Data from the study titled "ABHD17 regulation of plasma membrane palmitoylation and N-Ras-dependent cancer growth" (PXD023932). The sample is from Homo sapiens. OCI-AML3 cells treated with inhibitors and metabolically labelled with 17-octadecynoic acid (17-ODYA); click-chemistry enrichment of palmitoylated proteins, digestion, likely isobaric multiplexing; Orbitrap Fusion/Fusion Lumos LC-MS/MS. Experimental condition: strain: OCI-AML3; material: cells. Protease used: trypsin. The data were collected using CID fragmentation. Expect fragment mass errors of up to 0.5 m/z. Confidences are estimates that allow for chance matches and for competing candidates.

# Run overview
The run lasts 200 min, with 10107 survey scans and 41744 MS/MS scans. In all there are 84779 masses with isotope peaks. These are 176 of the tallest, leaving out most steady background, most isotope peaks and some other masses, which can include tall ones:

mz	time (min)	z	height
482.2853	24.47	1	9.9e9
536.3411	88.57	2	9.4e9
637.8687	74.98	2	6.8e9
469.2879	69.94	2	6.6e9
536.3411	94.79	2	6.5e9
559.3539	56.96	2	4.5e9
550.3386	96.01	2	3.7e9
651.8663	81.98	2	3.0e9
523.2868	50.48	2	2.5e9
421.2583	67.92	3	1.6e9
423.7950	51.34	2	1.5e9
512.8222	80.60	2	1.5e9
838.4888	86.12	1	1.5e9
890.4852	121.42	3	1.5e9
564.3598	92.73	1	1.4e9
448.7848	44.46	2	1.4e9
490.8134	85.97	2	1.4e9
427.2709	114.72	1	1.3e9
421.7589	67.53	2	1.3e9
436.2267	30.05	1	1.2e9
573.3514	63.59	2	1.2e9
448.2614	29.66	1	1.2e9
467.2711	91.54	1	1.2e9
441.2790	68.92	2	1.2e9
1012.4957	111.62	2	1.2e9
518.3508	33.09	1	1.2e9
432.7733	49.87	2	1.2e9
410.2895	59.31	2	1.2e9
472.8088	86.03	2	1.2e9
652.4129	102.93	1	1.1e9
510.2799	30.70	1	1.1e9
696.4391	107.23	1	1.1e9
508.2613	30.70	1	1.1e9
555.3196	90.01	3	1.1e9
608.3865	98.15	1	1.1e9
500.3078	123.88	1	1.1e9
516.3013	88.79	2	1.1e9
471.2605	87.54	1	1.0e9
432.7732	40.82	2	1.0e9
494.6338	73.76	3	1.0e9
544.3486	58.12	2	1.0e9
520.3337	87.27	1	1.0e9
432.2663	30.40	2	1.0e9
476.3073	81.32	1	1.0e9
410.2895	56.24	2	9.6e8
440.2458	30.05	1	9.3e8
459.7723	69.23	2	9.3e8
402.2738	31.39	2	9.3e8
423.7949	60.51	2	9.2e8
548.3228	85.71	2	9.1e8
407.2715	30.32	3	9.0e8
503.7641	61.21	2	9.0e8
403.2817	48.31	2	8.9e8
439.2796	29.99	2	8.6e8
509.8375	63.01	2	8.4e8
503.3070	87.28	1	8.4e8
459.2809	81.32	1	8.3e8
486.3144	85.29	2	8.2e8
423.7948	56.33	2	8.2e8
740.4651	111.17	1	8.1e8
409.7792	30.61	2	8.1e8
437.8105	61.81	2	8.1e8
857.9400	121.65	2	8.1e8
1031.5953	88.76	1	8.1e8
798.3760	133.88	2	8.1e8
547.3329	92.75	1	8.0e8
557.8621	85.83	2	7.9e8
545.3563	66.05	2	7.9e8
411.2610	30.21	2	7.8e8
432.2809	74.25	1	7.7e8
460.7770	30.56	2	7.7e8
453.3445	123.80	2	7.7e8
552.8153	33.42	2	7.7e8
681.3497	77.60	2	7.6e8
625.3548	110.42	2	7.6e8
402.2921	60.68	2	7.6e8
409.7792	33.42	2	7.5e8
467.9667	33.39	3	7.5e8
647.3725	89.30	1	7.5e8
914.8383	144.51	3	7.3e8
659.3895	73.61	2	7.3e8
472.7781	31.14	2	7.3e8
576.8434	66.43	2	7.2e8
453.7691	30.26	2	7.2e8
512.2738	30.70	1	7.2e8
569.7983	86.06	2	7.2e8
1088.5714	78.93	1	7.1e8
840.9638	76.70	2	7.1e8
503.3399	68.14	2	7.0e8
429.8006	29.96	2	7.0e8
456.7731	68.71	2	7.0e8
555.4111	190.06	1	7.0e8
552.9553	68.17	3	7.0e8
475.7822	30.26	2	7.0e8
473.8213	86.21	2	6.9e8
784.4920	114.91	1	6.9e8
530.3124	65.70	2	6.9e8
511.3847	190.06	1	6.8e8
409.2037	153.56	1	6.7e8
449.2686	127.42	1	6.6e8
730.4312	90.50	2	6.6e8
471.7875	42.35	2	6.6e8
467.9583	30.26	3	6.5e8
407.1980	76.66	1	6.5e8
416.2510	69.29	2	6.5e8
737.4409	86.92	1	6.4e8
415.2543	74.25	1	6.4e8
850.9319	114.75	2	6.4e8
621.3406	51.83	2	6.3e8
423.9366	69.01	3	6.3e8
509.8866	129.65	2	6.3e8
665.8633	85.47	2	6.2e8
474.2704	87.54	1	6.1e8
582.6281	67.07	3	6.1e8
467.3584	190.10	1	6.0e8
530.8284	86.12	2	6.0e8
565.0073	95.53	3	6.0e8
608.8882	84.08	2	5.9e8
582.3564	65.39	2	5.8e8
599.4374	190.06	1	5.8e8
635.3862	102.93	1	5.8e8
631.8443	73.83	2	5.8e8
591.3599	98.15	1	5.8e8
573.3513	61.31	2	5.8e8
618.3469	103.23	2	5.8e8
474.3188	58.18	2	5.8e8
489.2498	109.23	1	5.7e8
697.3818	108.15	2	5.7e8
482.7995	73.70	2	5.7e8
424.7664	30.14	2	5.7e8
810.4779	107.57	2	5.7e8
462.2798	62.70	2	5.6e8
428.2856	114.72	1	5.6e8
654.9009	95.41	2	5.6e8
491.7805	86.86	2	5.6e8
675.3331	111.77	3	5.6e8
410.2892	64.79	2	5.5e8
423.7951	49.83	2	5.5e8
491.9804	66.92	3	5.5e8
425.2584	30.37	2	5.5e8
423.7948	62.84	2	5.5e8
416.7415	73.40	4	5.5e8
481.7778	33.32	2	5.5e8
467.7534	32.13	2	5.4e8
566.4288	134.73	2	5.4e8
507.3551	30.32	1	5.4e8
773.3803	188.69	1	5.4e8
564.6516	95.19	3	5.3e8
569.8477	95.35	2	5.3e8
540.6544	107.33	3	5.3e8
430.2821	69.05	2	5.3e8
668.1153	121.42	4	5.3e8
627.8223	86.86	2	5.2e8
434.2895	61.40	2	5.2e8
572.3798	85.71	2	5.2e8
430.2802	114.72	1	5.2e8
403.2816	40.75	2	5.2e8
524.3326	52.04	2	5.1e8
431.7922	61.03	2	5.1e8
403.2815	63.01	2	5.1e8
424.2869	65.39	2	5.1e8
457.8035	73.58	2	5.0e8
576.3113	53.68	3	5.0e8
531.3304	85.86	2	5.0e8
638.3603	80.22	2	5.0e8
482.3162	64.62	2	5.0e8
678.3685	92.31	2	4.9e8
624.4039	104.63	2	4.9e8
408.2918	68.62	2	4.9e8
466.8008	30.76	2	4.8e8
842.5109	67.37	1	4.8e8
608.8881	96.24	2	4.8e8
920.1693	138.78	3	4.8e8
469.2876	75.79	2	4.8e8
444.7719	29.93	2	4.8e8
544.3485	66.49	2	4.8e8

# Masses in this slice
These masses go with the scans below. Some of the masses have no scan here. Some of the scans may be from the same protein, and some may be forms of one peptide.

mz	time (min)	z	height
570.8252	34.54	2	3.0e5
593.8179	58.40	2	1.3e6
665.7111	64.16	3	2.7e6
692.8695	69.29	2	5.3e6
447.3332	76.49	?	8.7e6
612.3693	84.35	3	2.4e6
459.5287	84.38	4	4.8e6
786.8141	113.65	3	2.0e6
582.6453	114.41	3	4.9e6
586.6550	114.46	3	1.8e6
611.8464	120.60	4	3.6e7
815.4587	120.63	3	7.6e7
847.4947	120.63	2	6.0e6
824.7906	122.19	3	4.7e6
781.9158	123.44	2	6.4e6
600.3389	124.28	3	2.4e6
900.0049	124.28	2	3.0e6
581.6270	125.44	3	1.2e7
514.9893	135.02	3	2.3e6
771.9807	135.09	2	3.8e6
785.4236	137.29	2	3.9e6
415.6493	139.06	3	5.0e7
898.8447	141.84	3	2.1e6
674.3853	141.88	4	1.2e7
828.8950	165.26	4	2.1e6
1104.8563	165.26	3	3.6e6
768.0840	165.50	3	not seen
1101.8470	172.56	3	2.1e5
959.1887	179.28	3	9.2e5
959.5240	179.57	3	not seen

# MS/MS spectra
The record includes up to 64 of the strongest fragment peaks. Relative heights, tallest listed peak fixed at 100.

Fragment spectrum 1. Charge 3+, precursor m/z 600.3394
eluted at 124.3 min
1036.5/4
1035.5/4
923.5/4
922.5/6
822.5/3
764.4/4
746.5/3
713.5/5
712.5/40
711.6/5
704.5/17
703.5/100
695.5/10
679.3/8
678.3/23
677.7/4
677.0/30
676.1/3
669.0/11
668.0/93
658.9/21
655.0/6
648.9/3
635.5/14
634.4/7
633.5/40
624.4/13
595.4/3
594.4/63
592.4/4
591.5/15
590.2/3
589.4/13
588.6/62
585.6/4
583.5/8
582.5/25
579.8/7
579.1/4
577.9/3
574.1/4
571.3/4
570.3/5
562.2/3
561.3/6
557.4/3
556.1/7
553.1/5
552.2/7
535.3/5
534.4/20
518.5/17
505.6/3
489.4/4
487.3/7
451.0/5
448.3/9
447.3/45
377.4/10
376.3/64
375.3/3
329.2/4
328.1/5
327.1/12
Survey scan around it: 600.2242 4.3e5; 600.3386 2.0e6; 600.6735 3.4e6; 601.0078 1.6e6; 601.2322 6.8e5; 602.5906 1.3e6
Fragment ions:
  376.3 y(1)
  377.4 y(1) isotope
  447.3 y(2)
  448.3 y(2) isotope
  518.5 b(7)++
  534.4 y(3)
  535.3 y(3) isotope
  594.4 p-H2O+++
  624.4 b(9)-H2O++
  633.5 b(9)++
  635.5 y(4)
  668.0 b(10)-H2O++
  677.0 b(10)++
  678.3 b(4)
  679.3 b(4) isotope
  703.5 b(11)-H2O++
  712.5 b(11)++
  746.5 y(5)-H2O
  922.5 b(6)
  923.5 b(6) isotope
  1035.5 b(7)
Best hit: (+229.16)-EYGVPFLETSAK(+229.16) (99%)
Protein: Ras-related protein Rab-37 (RAB37, Q96AX2)

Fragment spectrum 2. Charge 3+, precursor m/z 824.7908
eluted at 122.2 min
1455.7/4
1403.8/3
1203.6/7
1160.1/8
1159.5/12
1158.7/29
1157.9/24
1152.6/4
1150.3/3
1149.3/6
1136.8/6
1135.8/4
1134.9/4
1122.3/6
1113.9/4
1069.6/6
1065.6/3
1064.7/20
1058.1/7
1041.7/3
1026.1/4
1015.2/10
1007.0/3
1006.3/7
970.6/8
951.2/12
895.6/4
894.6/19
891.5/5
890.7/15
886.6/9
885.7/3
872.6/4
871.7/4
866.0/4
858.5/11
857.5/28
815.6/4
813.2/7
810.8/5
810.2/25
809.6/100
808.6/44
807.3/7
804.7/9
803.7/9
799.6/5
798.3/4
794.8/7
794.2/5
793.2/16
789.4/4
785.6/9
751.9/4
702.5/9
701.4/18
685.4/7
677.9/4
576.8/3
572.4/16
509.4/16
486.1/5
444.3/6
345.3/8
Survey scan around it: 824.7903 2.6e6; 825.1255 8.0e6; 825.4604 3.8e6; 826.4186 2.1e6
Fragment ions:
  345.3 b(1)
  444.3 b(2)
  509.4 y(6)++
  572.4 b(3)
  685.4 b(4)
  701.4 y(4)
  751.9 y(11)++
  808.6 y(12)++ or b(13)++
  857.5 b(6) or y(5)
  866.0 y(13)++
  886.6 b(14)++
  894.6 y(14)++
  951.2 y(15)++
  970.6 b(7)
  1015.2 y(16)++
  1064.7 y(17)++
  1069.6 b(8)
  1203.6 y(8)
  1403.8 y(10)
  1455.7 b(12)
Best hit: (+229.16)-DVQIGDIVTVGEC(+57.02)RPLS(+27.99)K(+229.16) (85%)
Protein: Small ribosomal subunit protein uS17 (RPS11, P62280)

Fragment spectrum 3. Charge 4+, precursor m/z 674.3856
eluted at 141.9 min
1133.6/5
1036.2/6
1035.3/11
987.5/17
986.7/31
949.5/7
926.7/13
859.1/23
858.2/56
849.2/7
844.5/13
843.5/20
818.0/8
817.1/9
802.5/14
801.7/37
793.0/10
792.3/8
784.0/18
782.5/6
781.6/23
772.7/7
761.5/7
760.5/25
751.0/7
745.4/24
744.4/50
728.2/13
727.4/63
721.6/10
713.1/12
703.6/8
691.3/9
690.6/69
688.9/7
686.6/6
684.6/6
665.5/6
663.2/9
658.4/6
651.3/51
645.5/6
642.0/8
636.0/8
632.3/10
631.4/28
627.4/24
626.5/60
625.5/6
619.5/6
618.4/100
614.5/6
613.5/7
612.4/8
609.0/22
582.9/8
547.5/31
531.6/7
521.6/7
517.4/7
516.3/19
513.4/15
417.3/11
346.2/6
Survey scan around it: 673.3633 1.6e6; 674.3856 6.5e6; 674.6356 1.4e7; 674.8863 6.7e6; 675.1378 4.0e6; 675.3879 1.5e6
Fragment ions:
  346.2 y(3)
  417.3 y(4)
  513.4 b(3)
  516.3 y(5)
  517.4 y(5) isotope
  547.5 y(10)++
  618.4 b(15)+++
  626.5 b(4)
  627.4 b(4) isotope
  631.4 y(6)
  632.3 y(6) isotope
  636.0 b(10)++
  651.3 b(16)+++
  686.6 b(11)++
  690.6 y(19)+++
  713.1 y(13)++
  727.4 b(18)+++ or y(7)-NH3
  744.4 y(7)
  745.4 y(7) isotope
  781.6 y(14)++
  784.0 b(20)+++
  801.7 b(13)++
  817.1 y(15)++
  843.5 y(8)
  844.5 y(8) isotope
  858.2 b(14)++
  926.7 b(15)++
  949.5 b(7)
  986.7 y(18)++
  1035.3 y(19)++
  1133.6 b(9)
Best hit: (+229.16)-LAVLPPELAHTTELHVLDVAGNR (99%)
Protein: Protein scribble homolog (SCRIB, Q14160)

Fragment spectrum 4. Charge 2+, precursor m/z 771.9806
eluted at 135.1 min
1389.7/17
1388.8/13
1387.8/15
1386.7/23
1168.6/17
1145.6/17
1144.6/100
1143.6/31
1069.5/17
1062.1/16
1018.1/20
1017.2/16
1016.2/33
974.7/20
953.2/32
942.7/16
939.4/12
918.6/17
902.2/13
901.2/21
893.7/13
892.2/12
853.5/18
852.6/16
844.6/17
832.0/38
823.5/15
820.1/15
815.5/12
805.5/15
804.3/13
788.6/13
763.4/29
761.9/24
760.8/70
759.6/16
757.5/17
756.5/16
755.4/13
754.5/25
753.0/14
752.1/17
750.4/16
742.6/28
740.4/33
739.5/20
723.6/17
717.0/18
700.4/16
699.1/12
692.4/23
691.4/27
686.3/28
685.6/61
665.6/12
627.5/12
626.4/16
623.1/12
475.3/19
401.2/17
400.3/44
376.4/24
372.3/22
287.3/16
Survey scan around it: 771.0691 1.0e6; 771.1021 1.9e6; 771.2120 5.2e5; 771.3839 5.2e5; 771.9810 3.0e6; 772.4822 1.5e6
Fragment ions:
  287.3 b(1)
  376.4 y(1)
  626.4 b(4)
  691.4 y(4)
  739.5 b(5)
  804.3 y(5)
  852.6 b(6)
  939.4 b(7)
Best hit: (+229.16)-GEPLIISDIK(+229.16) (90%)
Protein: Glutamate receptor-interacting protein 2 (GRIP2, Q9C0E4)

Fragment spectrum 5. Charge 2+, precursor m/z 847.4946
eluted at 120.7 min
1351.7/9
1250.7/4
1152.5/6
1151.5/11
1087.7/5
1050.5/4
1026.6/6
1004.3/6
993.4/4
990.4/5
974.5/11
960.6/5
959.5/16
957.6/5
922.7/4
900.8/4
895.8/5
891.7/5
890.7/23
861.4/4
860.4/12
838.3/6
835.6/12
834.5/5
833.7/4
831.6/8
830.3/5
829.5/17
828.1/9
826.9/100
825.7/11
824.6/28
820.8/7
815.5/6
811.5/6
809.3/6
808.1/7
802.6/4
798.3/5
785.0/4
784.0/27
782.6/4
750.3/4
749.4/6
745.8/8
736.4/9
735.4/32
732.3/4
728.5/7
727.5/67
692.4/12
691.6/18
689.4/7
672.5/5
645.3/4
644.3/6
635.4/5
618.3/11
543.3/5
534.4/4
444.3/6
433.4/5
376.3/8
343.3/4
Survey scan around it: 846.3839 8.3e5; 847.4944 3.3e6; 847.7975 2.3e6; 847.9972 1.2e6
Fragment ions:
  343.3 b(1)
  376.3 y(1)
  444.3 b(2)
  543.3 b(3)
  644.3 b(4)
  735.4 y(4)
  736.4 y(4) isotope
  834.5 y(5)
  860.4 b(6)
  861.4 b(6) isotope
  959.5 b(7)
  960.6 b(7) isotope
  1050.5 y(7)
  1151.5 y(8)
  1152.5 y(8) isotope
  1250.7 y(9)
  1351.7 y(10)
Best hit: (+229.16)-ITVTSEVPFS(+27.99)K(+229.16) (40%)
Protein: Large ribosomal subunit protein eL22 (RPL22, P35268), if the peptide is right

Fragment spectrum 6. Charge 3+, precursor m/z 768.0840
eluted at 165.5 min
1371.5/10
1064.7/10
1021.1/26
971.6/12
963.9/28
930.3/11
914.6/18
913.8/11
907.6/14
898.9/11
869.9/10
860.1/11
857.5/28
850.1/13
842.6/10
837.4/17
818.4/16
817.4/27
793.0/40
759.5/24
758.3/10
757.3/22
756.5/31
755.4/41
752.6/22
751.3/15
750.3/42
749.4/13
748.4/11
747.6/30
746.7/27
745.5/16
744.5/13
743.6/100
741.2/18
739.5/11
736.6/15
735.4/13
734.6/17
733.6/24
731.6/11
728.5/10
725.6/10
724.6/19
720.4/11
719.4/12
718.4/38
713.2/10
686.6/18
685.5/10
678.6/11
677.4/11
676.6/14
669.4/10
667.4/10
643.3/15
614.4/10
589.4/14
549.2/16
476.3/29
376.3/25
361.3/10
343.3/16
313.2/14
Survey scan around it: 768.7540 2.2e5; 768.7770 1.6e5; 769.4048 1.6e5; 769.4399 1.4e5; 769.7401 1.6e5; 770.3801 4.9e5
Fragment ions:
  343.3 b(1)
  361.3 y(3)
  476.3 y(4)
  589.4 y(5)
  718.4 y(6)
  719.4 y(6) isotope
  743.6 b(11)++
  747.6 b(5)-H2O
  748.4 b(5)-H2O isotope
  793.0 b(12)++
  817.4 y(7)
  818.4 y(7) isotope
  857.5 b(13)++
  971.6 b(15)++ or y(17)-H2O++
  1021.1 b(16)++
  1064.7 b(17)++
Best hit: (+229.16)-LPPEVANFM(+15.99)QLVELDVSR (99%)
Protein: Protein scribble homolog (SCRIB, Q14160)

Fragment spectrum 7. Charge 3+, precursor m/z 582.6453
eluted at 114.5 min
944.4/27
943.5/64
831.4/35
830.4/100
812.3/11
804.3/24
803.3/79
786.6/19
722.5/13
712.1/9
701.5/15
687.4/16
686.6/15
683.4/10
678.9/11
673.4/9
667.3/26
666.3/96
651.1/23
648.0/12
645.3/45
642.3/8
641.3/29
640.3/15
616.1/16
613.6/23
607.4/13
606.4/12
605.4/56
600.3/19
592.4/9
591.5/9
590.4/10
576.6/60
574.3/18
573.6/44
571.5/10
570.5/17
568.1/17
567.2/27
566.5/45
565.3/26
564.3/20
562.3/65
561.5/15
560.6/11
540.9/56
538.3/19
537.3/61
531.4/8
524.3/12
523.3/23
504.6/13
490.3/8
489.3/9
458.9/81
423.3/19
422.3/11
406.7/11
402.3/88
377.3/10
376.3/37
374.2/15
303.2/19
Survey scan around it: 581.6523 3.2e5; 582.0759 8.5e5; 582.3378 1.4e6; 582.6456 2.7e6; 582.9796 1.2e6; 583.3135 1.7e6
Fragment ions:
  303.2 y(2)
  374.2 y(3)
  402.3 y(6)++
  458.9 y(7)++
  523.3 y(8)++
  537.3 y(4)
  538.3 y(4) isotope
  540.9 b(7)++
  573.6 y(9)++
  576.6 p-H2O+++
  600.3 b(3)
  605.4 b(8)++
  666.3 y(5)
  667.3 y(5) isotope
  673.4 a(4)
  683.4 b(4)-H2O
  701.5 b(4)
  722.5 b(10)++
  786.6 b(11)++
  803.3 y(6)
  804.3 y(6) isotope
  830.4 b(5)
  831.4 b(5) isotope
  943.5 b(6)
  944.4 b(6) isotope
Best hit: (+229.16)-AWLTEIHEYAQR (99%)
Protein: Ras-related protein Rab-37 (RAB37, Q96AX2)

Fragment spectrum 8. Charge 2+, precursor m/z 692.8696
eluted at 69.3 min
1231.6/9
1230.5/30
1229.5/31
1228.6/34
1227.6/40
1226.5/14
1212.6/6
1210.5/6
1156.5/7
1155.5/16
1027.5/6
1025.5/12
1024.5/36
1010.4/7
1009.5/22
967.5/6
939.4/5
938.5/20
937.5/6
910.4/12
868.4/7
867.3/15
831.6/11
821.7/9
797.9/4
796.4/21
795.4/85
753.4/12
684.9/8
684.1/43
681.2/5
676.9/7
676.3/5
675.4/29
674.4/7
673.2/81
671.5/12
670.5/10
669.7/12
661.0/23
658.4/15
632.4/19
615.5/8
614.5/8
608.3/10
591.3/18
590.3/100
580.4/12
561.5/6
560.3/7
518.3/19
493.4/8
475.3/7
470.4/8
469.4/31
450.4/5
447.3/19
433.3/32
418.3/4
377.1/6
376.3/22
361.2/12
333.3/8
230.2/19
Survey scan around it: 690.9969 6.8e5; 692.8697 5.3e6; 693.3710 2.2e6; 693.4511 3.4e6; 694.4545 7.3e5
Fragment ions:
  333.3 a(1)
  361.2 b(1)
  376.3 y(1)
  377.1 y(1) isotope
  418.3 b(2)
  447.3 y(2)
  475.3 b(3)
  518.3 y(3)
  590.3 b(4)
  591.3 b(4) isotope
  632.4 y(4)
  684.1 p-H2O++
  753.4 b(5)
  795.4 y(5)
  796.4 y(5) isotope
  867.3 b(6)
  868.4 b(6) isotope
  910.4 y(6)
  938.5 b(7)
  939.4 b(7) isotope
  967.5 y(7)
  1009.5 b(8)
  1010.4 b(8) isotope
  1024.5 y(8)
  1025.5 y(8) isotope
Best hit: (+229.16)-MGGDYNAAK(+229.16) (99%)
Protein: Ectonucleoside triphosphate diphosphohydrolase 4 (ENTPD4, Q9Y227)

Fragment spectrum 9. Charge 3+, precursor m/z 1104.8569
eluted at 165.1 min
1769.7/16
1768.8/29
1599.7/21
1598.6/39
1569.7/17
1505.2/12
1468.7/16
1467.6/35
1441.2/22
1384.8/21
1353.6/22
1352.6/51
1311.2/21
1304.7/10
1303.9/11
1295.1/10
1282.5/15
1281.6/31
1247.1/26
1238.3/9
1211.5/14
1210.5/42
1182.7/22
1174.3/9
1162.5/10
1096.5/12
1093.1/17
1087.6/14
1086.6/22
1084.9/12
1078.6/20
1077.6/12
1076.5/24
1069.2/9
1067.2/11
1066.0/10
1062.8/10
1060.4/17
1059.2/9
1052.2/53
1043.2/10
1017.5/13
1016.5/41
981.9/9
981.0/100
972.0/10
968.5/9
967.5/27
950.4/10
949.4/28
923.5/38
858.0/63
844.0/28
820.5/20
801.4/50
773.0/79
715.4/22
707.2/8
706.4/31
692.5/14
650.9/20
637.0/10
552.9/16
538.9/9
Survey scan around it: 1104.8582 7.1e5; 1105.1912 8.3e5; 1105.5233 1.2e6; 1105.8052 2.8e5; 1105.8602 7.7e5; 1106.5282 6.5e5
Fragment ions:
  552.9 b(7)++
  650.9 b(9)++
  692.5 y(5)
  706.4 b(4)
  707.2 b(4) isotope
  715.4 b(10)++
  773.0 b(11)++
  801.4 b(12)++
  820.5 y(6)
  858.0 b(13)++
  923.5 b(14)++
  949.4 y(7)
  950.4 y(7) isotope
  967.5 b(6)
  968.5 b(6) isotope
  972.0 b(15)-H2O++
  981.0 b(15)++
  1016.5 b(16)++
  1052.2 b(17)++
  1076.5 a(7)
  1096.5 y(8)
  1182.7 b(19)++
  1210.5 y(9)
  1211.5 y(9) isotope
  1247.1 b(20)++
  1281.6 y(10)
  1282.5 y(10) isotope
  1295.1 y(22)-H2O++
  1303.9 y(22)++
  1311.2 b(21)++
  1352.6 y(11)
  1353.6 y(11) isotope
  1384.8 b(22)++
  1441.2 b(23)++
  1467.6 y(12)
  1505.2 b(24)++
  1569.7 b(25)++
  1598.6 y(13)
  1599.7 y(13) isotope
  1768.8 y(15)
  1769.7 y(15) isotope
Best hit: (+229.16)-FTLDC(+57.02)THPVEDGIMDAANFEQFLQER (99%)
Protein: Large ribosomal subunit protein eL22 (RPL22, P35268)

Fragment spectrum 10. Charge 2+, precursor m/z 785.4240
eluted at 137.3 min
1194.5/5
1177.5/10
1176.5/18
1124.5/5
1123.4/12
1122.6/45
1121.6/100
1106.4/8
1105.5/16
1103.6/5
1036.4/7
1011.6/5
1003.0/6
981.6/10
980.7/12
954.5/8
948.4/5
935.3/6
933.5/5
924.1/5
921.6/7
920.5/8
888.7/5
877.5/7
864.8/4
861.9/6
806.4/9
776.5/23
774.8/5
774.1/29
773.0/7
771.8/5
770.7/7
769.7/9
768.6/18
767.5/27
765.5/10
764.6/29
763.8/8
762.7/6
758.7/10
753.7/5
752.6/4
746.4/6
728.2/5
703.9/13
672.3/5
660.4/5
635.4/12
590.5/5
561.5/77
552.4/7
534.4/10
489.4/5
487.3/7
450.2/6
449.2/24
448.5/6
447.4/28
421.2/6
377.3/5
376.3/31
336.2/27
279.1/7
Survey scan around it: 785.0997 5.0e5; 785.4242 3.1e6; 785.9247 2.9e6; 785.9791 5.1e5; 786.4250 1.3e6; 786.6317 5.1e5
Compared with scan 1, the neutral mass is about 229.16 Da lighter. The peaks in common include that scan's y(1), y(2), y(3) and y(4). Moved by the same mass: scan 1's b(4) to 449.2, b(7) to 806.4.
Fragment ions:
  376.3 y(1)
  377.3 y(1) isotope
  421.2 a(4)
  447.4 y(2)
  448.5 y(2) isotope
  449.2 b(4)
  450.2 b(4) isotope
  534.4 y(3)
  561.5 y(8)++
  635.4 y(4)
  746.4 y(5)-H2O
  764.6 y(5)
  765.5 y(5) isotope
  776.5 p-H2O++
  806.4 b(7)
  877.5 y(6)
  935.3 b(8)
  1036.4 b(9)
  1103.6 y(8)-H2O
  1105.5 b(10)-H2O
  1106.4 b(10)-H2O isotope
  1121.6 y(8)
  1122.6 y(8) isotope
  1176.5 b(11)-H2O
  1177.5 b(11)-H2O isotope
  1194.5 b(11)
Best hit: EYGVPFLETSAK(+229.16) (98%)
Protein: Ras-related protein Rab-37 (RAB37, Q96AX2)

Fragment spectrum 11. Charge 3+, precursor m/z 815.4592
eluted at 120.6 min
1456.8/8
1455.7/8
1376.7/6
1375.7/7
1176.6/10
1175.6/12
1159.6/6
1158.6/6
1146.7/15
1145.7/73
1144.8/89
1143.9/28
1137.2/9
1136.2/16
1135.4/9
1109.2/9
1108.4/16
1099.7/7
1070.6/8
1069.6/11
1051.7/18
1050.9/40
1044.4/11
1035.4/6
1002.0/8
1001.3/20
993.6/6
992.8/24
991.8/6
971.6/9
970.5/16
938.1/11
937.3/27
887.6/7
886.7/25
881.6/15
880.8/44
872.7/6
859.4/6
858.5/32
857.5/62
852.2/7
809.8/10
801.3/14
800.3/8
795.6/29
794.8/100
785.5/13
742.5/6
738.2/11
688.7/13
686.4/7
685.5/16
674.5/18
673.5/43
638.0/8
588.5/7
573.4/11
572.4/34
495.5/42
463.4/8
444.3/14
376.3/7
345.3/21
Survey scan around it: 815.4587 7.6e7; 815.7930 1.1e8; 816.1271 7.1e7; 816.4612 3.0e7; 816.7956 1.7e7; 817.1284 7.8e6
Compared with scan 2, this peptide measures about 27.99 Da lighter. Shared peaks include that scan's b(1), b(2), b(3), b(4), b(7), b(8), b(12) and b(14)++. Shifted by that mass, divided by the ion's charge: scan 2's y(4) to 673.5, y(6)++ to 495.5, y(8) to 1175.6, y(10) to 1375.7, y(11)++ to 738.2.
Fragment ions:
  345.3 b(1)
  376.3 y(1)
  444.3 b(2)
  463.4 y(2)
  495.5 y(6)++
  572.4 b(3)
  573.4 b(3) isotope
  588.5 y(8)++
  638.0 y(9)++
  673.5 y(4)
  674.5 y(4) isotope
  685.5 b(4)
  686.4 b(4) isotope
  688.7 y(10)++
  738.2 y(11)++
  742.5 b(5)
  785.5 y(12)-H2O++
  794.8 y(12)++
  809.8 p-H2O+++
  852.2 y(13)++
  857.5 b(6)
  858.5 b(6) isotope
  880.8 y(14)++
  886.7 b(14)++
  937.3 y(15)++
  970.5 b(7)
  971.6 b(7) isotope
  1001.3 y(16)++
  1035.4 b(17)++
  1050.9 y(17)++
  1069.6 b(8)
  1070.6 b(8) isotope
  1175.6 y(8)
  1176.6 y(8) isotope
  1375.7 y(10)
  1376.7 y(10) isotope
  1455.7 b(12)
  1456.8 b(12) isotope
Best hit: (+229.16)-DVQIGDIVTVGEC(+57.02)RPLSK(+229.16) (99%)
Protein: Small ribosomal subunit protein uS17 (RPS11, P62280)

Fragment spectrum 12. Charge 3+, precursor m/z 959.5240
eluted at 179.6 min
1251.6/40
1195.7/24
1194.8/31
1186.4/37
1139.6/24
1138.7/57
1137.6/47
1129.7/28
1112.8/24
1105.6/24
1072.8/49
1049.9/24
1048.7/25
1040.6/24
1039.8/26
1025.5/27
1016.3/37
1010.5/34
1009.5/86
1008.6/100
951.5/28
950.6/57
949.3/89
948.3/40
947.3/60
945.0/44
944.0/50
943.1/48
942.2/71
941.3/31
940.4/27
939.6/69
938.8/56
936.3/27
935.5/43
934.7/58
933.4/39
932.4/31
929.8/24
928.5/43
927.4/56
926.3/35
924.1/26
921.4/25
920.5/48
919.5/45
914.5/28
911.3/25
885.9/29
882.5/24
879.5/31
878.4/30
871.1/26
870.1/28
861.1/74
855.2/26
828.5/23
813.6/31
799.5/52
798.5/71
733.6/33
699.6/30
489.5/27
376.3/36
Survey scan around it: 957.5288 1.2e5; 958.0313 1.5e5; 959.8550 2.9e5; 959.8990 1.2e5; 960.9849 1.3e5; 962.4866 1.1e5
Fragment ions:
  798.5 y(8)
  813.6 y(15)++ or b(13)++
  861.1 b(14)-H2O++
  870.1 b(14)++
  878.4 b(6)
  911.3 y(9)
  934.7 b(15)++
  949.3 b(7)
  1008.6 y(10)
  1039.8 b(17)++
  1137.6 y(11)
Best hit: (+229.16)-VASVYEAPGFFLDLEPIPGALDAVR at M+1 (90%)
Protein: 5'(3')-deoxyribonucleotidase, cytosolic type (NT5C, Q8TCD5)

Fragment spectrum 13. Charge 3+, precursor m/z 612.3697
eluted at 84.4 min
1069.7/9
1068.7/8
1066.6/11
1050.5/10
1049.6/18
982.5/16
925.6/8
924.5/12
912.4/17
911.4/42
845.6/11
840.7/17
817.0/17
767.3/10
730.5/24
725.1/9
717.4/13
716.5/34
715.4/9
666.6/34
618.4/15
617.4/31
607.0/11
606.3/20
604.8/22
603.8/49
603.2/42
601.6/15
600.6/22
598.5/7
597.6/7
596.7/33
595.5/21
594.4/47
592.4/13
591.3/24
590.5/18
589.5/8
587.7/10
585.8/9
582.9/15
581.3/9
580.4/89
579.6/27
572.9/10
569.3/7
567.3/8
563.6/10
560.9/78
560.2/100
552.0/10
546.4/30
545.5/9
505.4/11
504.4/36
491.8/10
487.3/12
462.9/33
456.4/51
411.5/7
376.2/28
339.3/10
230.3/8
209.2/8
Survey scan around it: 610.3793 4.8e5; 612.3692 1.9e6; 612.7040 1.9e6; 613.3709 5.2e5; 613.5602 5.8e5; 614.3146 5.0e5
Fragment ions:
  376.2 y(1)
  456.4 b(6)++
  462.9 y(6)++
  487.3 y(2)-NH3 or b(11)+++
  491.8 b(7)++
  504.4 y(2)
  505.4 y(2) isotope
  560.2 b(8)++
  606.3 p-H2O+++
  617.4 y(3)
  618.4 y(3) isotope
  666.6 b(10)++
  716.5 y(4)
  717.4 y(4) isotope
  730.5 b(11)++
  911.4 b(6)
  912.4 b(6) isotope
  924.5 y(6)
  925.6 y(6) isotope
  982.5 b(7)
Best hit: (+229.16)-RIEPADAHVLQK(+229.16) (99%)
Protein: N-alpha-acetyltransferase 50 (NAA50, Q9GZZ1)

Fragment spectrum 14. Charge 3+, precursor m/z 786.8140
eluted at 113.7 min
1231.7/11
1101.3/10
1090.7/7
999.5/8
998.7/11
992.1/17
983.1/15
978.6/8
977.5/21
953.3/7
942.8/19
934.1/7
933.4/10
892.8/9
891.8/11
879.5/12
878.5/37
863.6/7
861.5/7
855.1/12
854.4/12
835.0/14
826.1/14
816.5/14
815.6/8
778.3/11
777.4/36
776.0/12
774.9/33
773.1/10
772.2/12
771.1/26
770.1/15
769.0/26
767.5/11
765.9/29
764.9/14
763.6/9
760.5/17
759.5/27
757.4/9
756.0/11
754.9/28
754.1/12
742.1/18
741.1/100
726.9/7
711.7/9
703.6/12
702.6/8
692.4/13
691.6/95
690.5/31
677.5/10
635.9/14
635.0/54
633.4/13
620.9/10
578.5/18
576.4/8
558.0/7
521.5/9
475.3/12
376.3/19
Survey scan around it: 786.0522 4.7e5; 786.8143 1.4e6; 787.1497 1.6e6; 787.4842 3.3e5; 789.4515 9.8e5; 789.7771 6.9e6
Fragment ions:
  376.3 y(1)
  475.3 y(2)
  521.5 b(5)++
  576.4 y(3)
  578.5 b(6)++
  633.4 y(4)
  635.0 b(7)++
  690.5 y(5)
  691.6 b(8)++
  741.1 b(9)++
  777.4 y(6)
  778.3 y(6) isotope
  815.6 b(3)
  826.1 b(11)-H2O++
  835.0 b(11)++
  861.5 y(7)-NH3
  863.6 b(12)++
  878.5 y(7)
  879.5 y(7) isotope
  977.5 y(8)
  978.6 y(8) isotope
  983.1 b(15)-H2O++
  992.1 b(15)++
  1090.7 y(9)
Best hit: (+229.16)-DLK(+229.16)PENILVTSGGTVK(+229.16) (99%)
Protein: Cyclin-dependent kinase 4 (CDK4, P11802)

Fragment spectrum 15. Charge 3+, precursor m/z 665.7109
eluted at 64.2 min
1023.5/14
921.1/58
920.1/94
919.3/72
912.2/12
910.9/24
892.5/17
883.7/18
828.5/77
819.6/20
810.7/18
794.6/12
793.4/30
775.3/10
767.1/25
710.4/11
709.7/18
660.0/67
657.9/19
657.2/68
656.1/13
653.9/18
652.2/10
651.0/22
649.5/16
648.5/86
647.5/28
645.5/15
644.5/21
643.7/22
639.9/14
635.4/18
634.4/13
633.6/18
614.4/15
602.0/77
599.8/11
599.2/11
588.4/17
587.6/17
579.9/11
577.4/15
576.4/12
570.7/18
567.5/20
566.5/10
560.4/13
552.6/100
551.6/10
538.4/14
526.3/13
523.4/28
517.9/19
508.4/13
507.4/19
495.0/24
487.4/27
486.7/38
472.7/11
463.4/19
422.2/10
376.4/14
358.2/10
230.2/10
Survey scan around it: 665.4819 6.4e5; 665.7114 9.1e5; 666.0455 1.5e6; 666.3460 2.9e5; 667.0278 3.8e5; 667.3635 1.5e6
Fragment ions:
  376.4 y(1)
  463.4 y(2)
  486.7 b(4)++
  552.6 b(5)++
  577.4 y(3)
  602.0 b(6)++
  660.0 p-H2O+++
  767.1 b(9)++
  793.4 y(5)
  794.6 y(5) isotope
  810.7 b(10)++ or y(10)-H2O++
  819.6 y(10)++
  892.5 y(6)
  1023.5 y(7)
Best hit: (+229.16)-QK(+229.16)QEMVESNSK(+229.16) (99%)
Protein: Interleukin-17 receptor A (IL17RA, Q96F46)

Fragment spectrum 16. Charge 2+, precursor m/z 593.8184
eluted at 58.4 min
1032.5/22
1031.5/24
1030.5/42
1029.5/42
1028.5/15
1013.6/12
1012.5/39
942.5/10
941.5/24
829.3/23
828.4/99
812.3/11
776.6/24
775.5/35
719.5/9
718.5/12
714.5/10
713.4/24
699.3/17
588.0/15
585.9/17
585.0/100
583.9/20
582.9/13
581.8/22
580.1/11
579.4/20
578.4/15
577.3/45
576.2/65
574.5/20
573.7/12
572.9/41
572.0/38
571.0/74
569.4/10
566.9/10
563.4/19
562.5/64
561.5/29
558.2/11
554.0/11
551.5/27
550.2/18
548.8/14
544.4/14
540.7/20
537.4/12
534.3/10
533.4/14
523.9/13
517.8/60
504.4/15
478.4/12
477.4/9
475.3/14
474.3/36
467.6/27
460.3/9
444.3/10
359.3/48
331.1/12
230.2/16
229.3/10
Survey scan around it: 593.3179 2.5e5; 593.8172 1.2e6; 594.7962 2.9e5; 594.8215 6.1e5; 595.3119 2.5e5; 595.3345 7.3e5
Fragment ions:
  331.1 a(1)
  359.3 y(3) or b(1)
  474.3 b(2)
  475.3 b(2) isotope
  585.0 p-H2O++
  699.3 b(4)
  713.4 y(6)
  714.5 y(6) isotope
  828.4 y(7) or b(5)
  941.5 b(6)
  942.5 b(6) isotope
  1012.5 b(7)
  1013.6 b(7) isotope
Best hit: (+229.16)-ES(+27.99)PQEIAR (85%)
Protein: Sorbitol dehydrogenase (SORD, Q00796)

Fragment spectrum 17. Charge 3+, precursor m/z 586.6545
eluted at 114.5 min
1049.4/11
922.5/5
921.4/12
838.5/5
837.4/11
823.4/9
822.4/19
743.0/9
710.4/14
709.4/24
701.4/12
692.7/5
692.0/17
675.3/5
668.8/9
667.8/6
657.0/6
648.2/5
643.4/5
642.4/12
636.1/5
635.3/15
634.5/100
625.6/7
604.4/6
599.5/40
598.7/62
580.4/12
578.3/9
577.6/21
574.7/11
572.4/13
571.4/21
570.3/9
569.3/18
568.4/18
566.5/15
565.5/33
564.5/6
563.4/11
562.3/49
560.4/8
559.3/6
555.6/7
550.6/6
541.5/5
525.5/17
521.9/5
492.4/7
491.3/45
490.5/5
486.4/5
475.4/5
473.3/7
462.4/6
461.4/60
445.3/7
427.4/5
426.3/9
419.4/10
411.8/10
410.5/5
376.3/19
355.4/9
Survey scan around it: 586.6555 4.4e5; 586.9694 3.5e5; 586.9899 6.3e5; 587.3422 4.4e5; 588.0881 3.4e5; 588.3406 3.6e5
Fragment ions:
  355.4 y(4)++
  376.3 y(1)
  411.8 b(6)++
  419.4 y(5)++
  461.4 b(7)++
  473.3 y(2)-H2O
  475.4 b(3)
  491.3 y(2)
  492.4 y(2) isotope
  525.5 b(8)++
  562.3 y(3)
  563.4 y(3) isotope
  578.3 y(8)++
  598.7 b(9)++
  604.4 b(4)
  634.5 b(10)++
  642.4 y(9)++
  675.3 b(5)
  692.0 b(11)++
  709.4 y(4)
  822.4 b(6)
  823.4 b(6) isotope
  837.4 y(5)
  838.5 y(5) isotope
  921.4 b(7)
  922.5 b(7) isotope
  1049.4 b(8)
Best hit: (+229.16)-STGEAFVQFAS(+27.99)K(+229.16) (90%)
Protein: Heterogeneous nuclear ribonucleoprotein H3 (HNRNPH3, P31942)

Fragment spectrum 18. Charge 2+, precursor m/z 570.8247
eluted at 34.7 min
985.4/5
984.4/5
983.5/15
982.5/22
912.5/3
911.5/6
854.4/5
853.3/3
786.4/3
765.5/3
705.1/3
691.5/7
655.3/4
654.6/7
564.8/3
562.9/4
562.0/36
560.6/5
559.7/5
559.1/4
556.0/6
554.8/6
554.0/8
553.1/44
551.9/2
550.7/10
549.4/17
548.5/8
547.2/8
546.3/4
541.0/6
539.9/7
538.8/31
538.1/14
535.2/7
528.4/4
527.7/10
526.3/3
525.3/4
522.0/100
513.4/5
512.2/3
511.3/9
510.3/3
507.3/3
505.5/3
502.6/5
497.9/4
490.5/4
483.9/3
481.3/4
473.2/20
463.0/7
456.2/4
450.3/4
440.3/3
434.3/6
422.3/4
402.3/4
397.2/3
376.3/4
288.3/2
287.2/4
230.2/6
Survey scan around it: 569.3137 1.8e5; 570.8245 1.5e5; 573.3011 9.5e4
Fragment ions: nothing assigned
Best hit: no confident match

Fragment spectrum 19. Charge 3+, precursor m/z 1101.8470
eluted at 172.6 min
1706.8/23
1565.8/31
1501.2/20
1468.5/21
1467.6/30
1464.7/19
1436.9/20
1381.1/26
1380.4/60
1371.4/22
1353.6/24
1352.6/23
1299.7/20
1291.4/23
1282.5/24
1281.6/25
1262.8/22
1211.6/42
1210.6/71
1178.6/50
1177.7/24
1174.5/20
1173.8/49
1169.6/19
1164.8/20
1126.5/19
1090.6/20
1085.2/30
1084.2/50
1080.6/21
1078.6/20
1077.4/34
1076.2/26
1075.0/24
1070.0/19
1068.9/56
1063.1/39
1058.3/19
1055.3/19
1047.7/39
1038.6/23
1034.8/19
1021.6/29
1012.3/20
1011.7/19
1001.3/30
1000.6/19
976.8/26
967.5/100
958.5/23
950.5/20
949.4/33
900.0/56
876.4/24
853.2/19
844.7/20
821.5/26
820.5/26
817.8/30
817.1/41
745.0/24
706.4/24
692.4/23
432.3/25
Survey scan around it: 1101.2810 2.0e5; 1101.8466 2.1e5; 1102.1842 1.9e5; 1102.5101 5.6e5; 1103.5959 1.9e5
Compared with scan 9, this peptide measures about 9.03 Da lighter. Recurring here: scan 9's b(4), y(5), y(6), y(7), y(9), y(10), y(11) and y(12). Shifted by that mass, divided by the ion's charge: that scan's b(6) to 958.5, b(13)++ to 853.2, b(16)++ to 1012.3, b(17)++ to 1047.7, b(22)++ to 1380.4.
Fragment ions:
  432.3 y(3)
  692.4 y(5)
  706.4 b(4)
  820.5 y(6)
  844.7 b(13)-H2O++
  853.2 b(13)++
  949.4 y(7)
  950.5 y(7) isotope
  958.5 b(6)
  967.5 b(15)-H2O++
  976.8 b(15)++ or y(25)+++
  1012.3 b(16)++
  1038.6 b(17)-H2O++
  1047.7 b(17)++
  1173.8 y(20)++
  1210.6 y(9)
  1211.6 y(9) isotope
  1281.6 y(10)
  1282.5 y(10) isotope
  1299.7 y(22)++
  1352.6 y(11)
  1353.6 y(11) isotope
  1380.4 b(22)++
  1436.9 b(23)++
  1467.6 y(12)
  1468.5 y(12) isotope
Best hit: (+229.16)-FTLDC(+47.98)THPVEDGIMDAANFEQFLQER (85%)
Protein: Large ribosomal subunit protein eL22 (RPL22, P35268)

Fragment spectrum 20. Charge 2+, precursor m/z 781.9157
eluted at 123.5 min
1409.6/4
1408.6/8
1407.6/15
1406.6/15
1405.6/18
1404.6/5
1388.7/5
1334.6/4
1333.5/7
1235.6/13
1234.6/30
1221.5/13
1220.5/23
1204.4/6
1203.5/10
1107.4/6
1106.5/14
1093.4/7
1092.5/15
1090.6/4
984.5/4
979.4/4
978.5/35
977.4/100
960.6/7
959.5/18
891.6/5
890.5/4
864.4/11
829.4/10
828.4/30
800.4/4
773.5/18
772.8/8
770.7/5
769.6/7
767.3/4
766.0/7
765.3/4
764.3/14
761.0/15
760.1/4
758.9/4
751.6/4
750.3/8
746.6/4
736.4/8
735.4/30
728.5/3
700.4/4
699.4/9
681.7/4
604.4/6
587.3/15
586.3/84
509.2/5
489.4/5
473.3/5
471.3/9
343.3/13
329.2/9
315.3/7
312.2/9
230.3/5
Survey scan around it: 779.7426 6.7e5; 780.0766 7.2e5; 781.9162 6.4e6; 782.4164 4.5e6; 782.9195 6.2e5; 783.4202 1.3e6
Fragment ions:
  312.2 y(3)-NH3
  315.3 a(1)
  329.2 y(3)
  343.3 b(1)
  471.3 b(2)
  489.4 y(8)++
  586.3 b(3)
  587.3 b(3) isotope
  604.4 y(5)
  699.4 b(4)
  700.4 b(4) isotope
  735.4 y(6)
  736.4 y(6) isotope
  772.8 p-H2O++
  800.4 a(5)
  828.4 b(5)
  829.4 b(5) isotope
  864.4 y(7)
  959.5 b(6)
  960.6 b(6) isotope
  977.4 y(8)
  978.5 y(8) isotope
  1092.5 y(9)
  1093.4 y(9) isotope
  1106.5 b(7)
  1107.4 b(7) isotope
  1203.5 y(10)-NH3
  1204.4 y(10)-NH3 isotope
  1220.5 y(10)
  1221.5 y(10) isotope
  1234.6 b(8)
  1235.6 b(8) isotope
  1388.7 b(10)
Best hit: (+229.16)-IQDLEMFQPGR (99%)
Protein: Interleukin-17 receptor A (IL17RA, Q96F46)

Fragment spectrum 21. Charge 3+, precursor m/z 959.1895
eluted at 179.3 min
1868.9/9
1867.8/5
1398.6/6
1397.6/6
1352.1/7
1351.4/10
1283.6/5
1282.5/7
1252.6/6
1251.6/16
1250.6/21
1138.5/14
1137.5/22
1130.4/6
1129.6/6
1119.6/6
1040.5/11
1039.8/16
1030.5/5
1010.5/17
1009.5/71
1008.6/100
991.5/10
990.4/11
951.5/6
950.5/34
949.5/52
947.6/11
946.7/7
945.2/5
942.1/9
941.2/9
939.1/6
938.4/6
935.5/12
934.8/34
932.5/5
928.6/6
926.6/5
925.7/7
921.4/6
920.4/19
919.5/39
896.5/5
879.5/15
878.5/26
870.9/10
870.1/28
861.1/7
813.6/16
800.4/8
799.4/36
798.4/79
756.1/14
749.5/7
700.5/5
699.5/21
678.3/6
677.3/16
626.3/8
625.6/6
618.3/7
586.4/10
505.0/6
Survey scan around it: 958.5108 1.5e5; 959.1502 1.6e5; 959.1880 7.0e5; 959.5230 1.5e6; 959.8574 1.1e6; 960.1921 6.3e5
Fragment ions:
  586.4 b(4)
  626.3 y(6)-H2O or y(12)++
  699.5 b(11)++
  749.5 b(5)
  756.1 b(12)++
  798.4 y(8)
  799.4 y(8) isotope
  813.6 y(15)++ or b(13)++
  861.1 b(14)-H2O++
  870.1 b(14)++
  878.5 b(6)
  879.5 b(6) isotope
  934.8 b(15)++
  949.5 b(7)
  950.5 b(7) isotope
  990.4 y(19)-H2O++ or y(10)-H2O
  1008.6 y(10)
  1009.5 y(10) isotope
  1030.5 b(17)-H2O++
  1039.8 b(17)++
  1119.6 y(11)-H2O
  1137.5 y(11)
  1138.5 y(11) isotope
  1250.6 b(10) or y(12)
  1351.4 b(24)++
  1397.6 b(11)
  1398.6 b(11) isotope
  1867.8 b(15)
Best hit: (+229.16)-VASVYEAPGFFLDLEPIPGALDAVR (90%)
Protein: 5'(3')-deoxyribonucleotidase, cytosolic type (NT5C, Q8TCD5)

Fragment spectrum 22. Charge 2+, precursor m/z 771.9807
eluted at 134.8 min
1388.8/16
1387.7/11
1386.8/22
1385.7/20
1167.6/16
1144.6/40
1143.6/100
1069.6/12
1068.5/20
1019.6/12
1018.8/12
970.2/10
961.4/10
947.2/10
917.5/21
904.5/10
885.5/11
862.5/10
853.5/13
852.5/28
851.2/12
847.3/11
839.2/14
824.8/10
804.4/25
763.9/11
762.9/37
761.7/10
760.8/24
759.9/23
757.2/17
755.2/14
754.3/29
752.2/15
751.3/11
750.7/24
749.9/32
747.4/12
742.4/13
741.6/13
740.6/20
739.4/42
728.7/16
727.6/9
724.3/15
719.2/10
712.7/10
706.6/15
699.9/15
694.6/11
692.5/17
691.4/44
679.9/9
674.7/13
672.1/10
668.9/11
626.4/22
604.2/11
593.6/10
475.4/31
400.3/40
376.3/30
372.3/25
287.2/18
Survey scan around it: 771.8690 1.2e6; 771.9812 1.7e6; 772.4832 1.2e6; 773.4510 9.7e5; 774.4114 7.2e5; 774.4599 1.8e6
The same precursor as scan 4 and at about the same time. Shared peaks include that scan's b(1), b(4), b(5), b(6), y(1), y(4) and y(5).
Fragment ions:
  287.2 b(1)
  376.3 y(1)
  604.2 y(3)
  626.4 b(4)
  691.4 y(4)
  692.5 y(4) isotope
  739.4 b(5)
  740.6 b(5) isotope
  762.9 p-H2O++
  804.4 y(5)
  852.5 b(6)
  853.5 b(6) isotope
  917.5 y(6)
  1167.6 b(9)
Best hit: (+229.16)-GEPLIISDIK(+229.16) (99%)
Protein: Glutamate receptor-interacting protein 2 (GRIP2, Q9C0E4)

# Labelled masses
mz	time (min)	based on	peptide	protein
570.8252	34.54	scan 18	unlabelled	-
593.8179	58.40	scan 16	(+229.16)-ES(+27.99)PQEIAR	SORD
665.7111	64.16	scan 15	(+229.16)-QK(+229.16)QEMVESNSK(+229.16)	IL17RA
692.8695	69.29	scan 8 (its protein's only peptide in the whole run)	(+229.16)-MGGDYNAAK(+229.16)	ENTPD4 (rests on one peptide)
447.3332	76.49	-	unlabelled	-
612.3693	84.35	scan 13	(+229.16)-RIEPADAHVLQK(+229.16)	NAA50
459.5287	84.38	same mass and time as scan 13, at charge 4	(+229.16)-RIEPADAHVLQK(+229.16)	NAA50
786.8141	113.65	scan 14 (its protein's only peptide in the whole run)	(+229.16)-DLK(+229.16)PENILVTSGGTVK(+229.16)	CDK4 (rests on one peptide)
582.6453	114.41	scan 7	(+229.16)-AWLTEIHEYAQR	RAB37
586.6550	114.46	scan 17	(+229.16)-STGEAFVQFAS(+27.99)K(+229.16)	HNRNPH3
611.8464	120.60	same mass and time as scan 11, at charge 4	(+229.16)-DVQIGDIVTVGEC(+57.02)RPLSK(+229.16)	RPS11
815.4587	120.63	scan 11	(+229.16)-DVQIGDIVTVGEC(+57.02)RPLSK(+229.16)	RPS11
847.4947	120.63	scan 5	(+229.16)-ITVTSEVPFS(+27.99)K(+229.16) (only a guess)	RPL22, if the peptide is right
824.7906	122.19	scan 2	(+229.16)-DVQIGDIVTVGEC(+57.02)RPLS(+27.99)K(+229.16)	RPS11
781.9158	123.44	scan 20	(+229.16)-IQDLEMFQPGR	IL17RA
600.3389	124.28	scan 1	(+229.16)-EYGVPFLETSAK(+229.16)	RAB37
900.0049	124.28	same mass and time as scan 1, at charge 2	(+229.16)-EYGVPFLETSAK(+229.16)	RAB37
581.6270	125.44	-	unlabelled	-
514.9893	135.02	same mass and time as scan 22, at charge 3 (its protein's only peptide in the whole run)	(+229.16)-GEPLIISDIK(+229.16)	GRIP2 (rests on one peptide)
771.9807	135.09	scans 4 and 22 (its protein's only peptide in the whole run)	(+229.16)-GEPLIISDIK(+229.16)	GRIP2 (rests on one peptide)
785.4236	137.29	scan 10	EYGVPFLETSAK(+229.16)	RAB37
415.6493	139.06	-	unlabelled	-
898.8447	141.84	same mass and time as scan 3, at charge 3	(+229.16)-LAVLPPELAHTTELHVLDVAGNR	SCRIB
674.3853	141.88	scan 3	(+229.16)-LAVLPPELAHTTELHVLDVAGNR	SCRIB
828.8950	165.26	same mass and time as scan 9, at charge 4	(+229.16)-FTLDC(+57.02)THPVEDGIMDAANFEQFLQER	RPL22
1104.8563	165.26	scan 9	(+229.16)-FTLDC(+57.02)THPVEDGIMDAANFEQFLQER	RPL22
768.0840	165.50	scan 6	(+229.16)-LPPEVANFM(+15.99)QLVELDVSR	SCRIB
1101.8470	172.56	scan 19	(+229.16)-FTLDC(+47.98)THPVEDGIMDAANFEQFLQER	RPL22
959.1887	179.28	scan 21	(+229.16)-VASVYEAPGFFLDLEPIPGALDAVR	NT5C
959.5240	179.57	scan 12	(+229.16)-VASVYEAPGFFLDLEPIPGALDAVR at M+1	NT5C

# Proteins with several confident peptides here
- Scans 1, 7 and 10: 2 peptides of Ras-related protein Rab-37 (RAB37, Q96AX2). These scans cover residues 123-134 and 164-175 of its 223 residues.
- Scans 3 and 6: 2 peptides of Protein scribble homolog (SCRIB, Q14160). These scans cover residues 74-91 and 347-369 of its 1655 residues.
- Scans 15 and 20: 2 peptides of Interleukin-17 receptor A (IL17RA, Q96F46). These scans cover residues 432-442 and 536-546 of its 866 residues.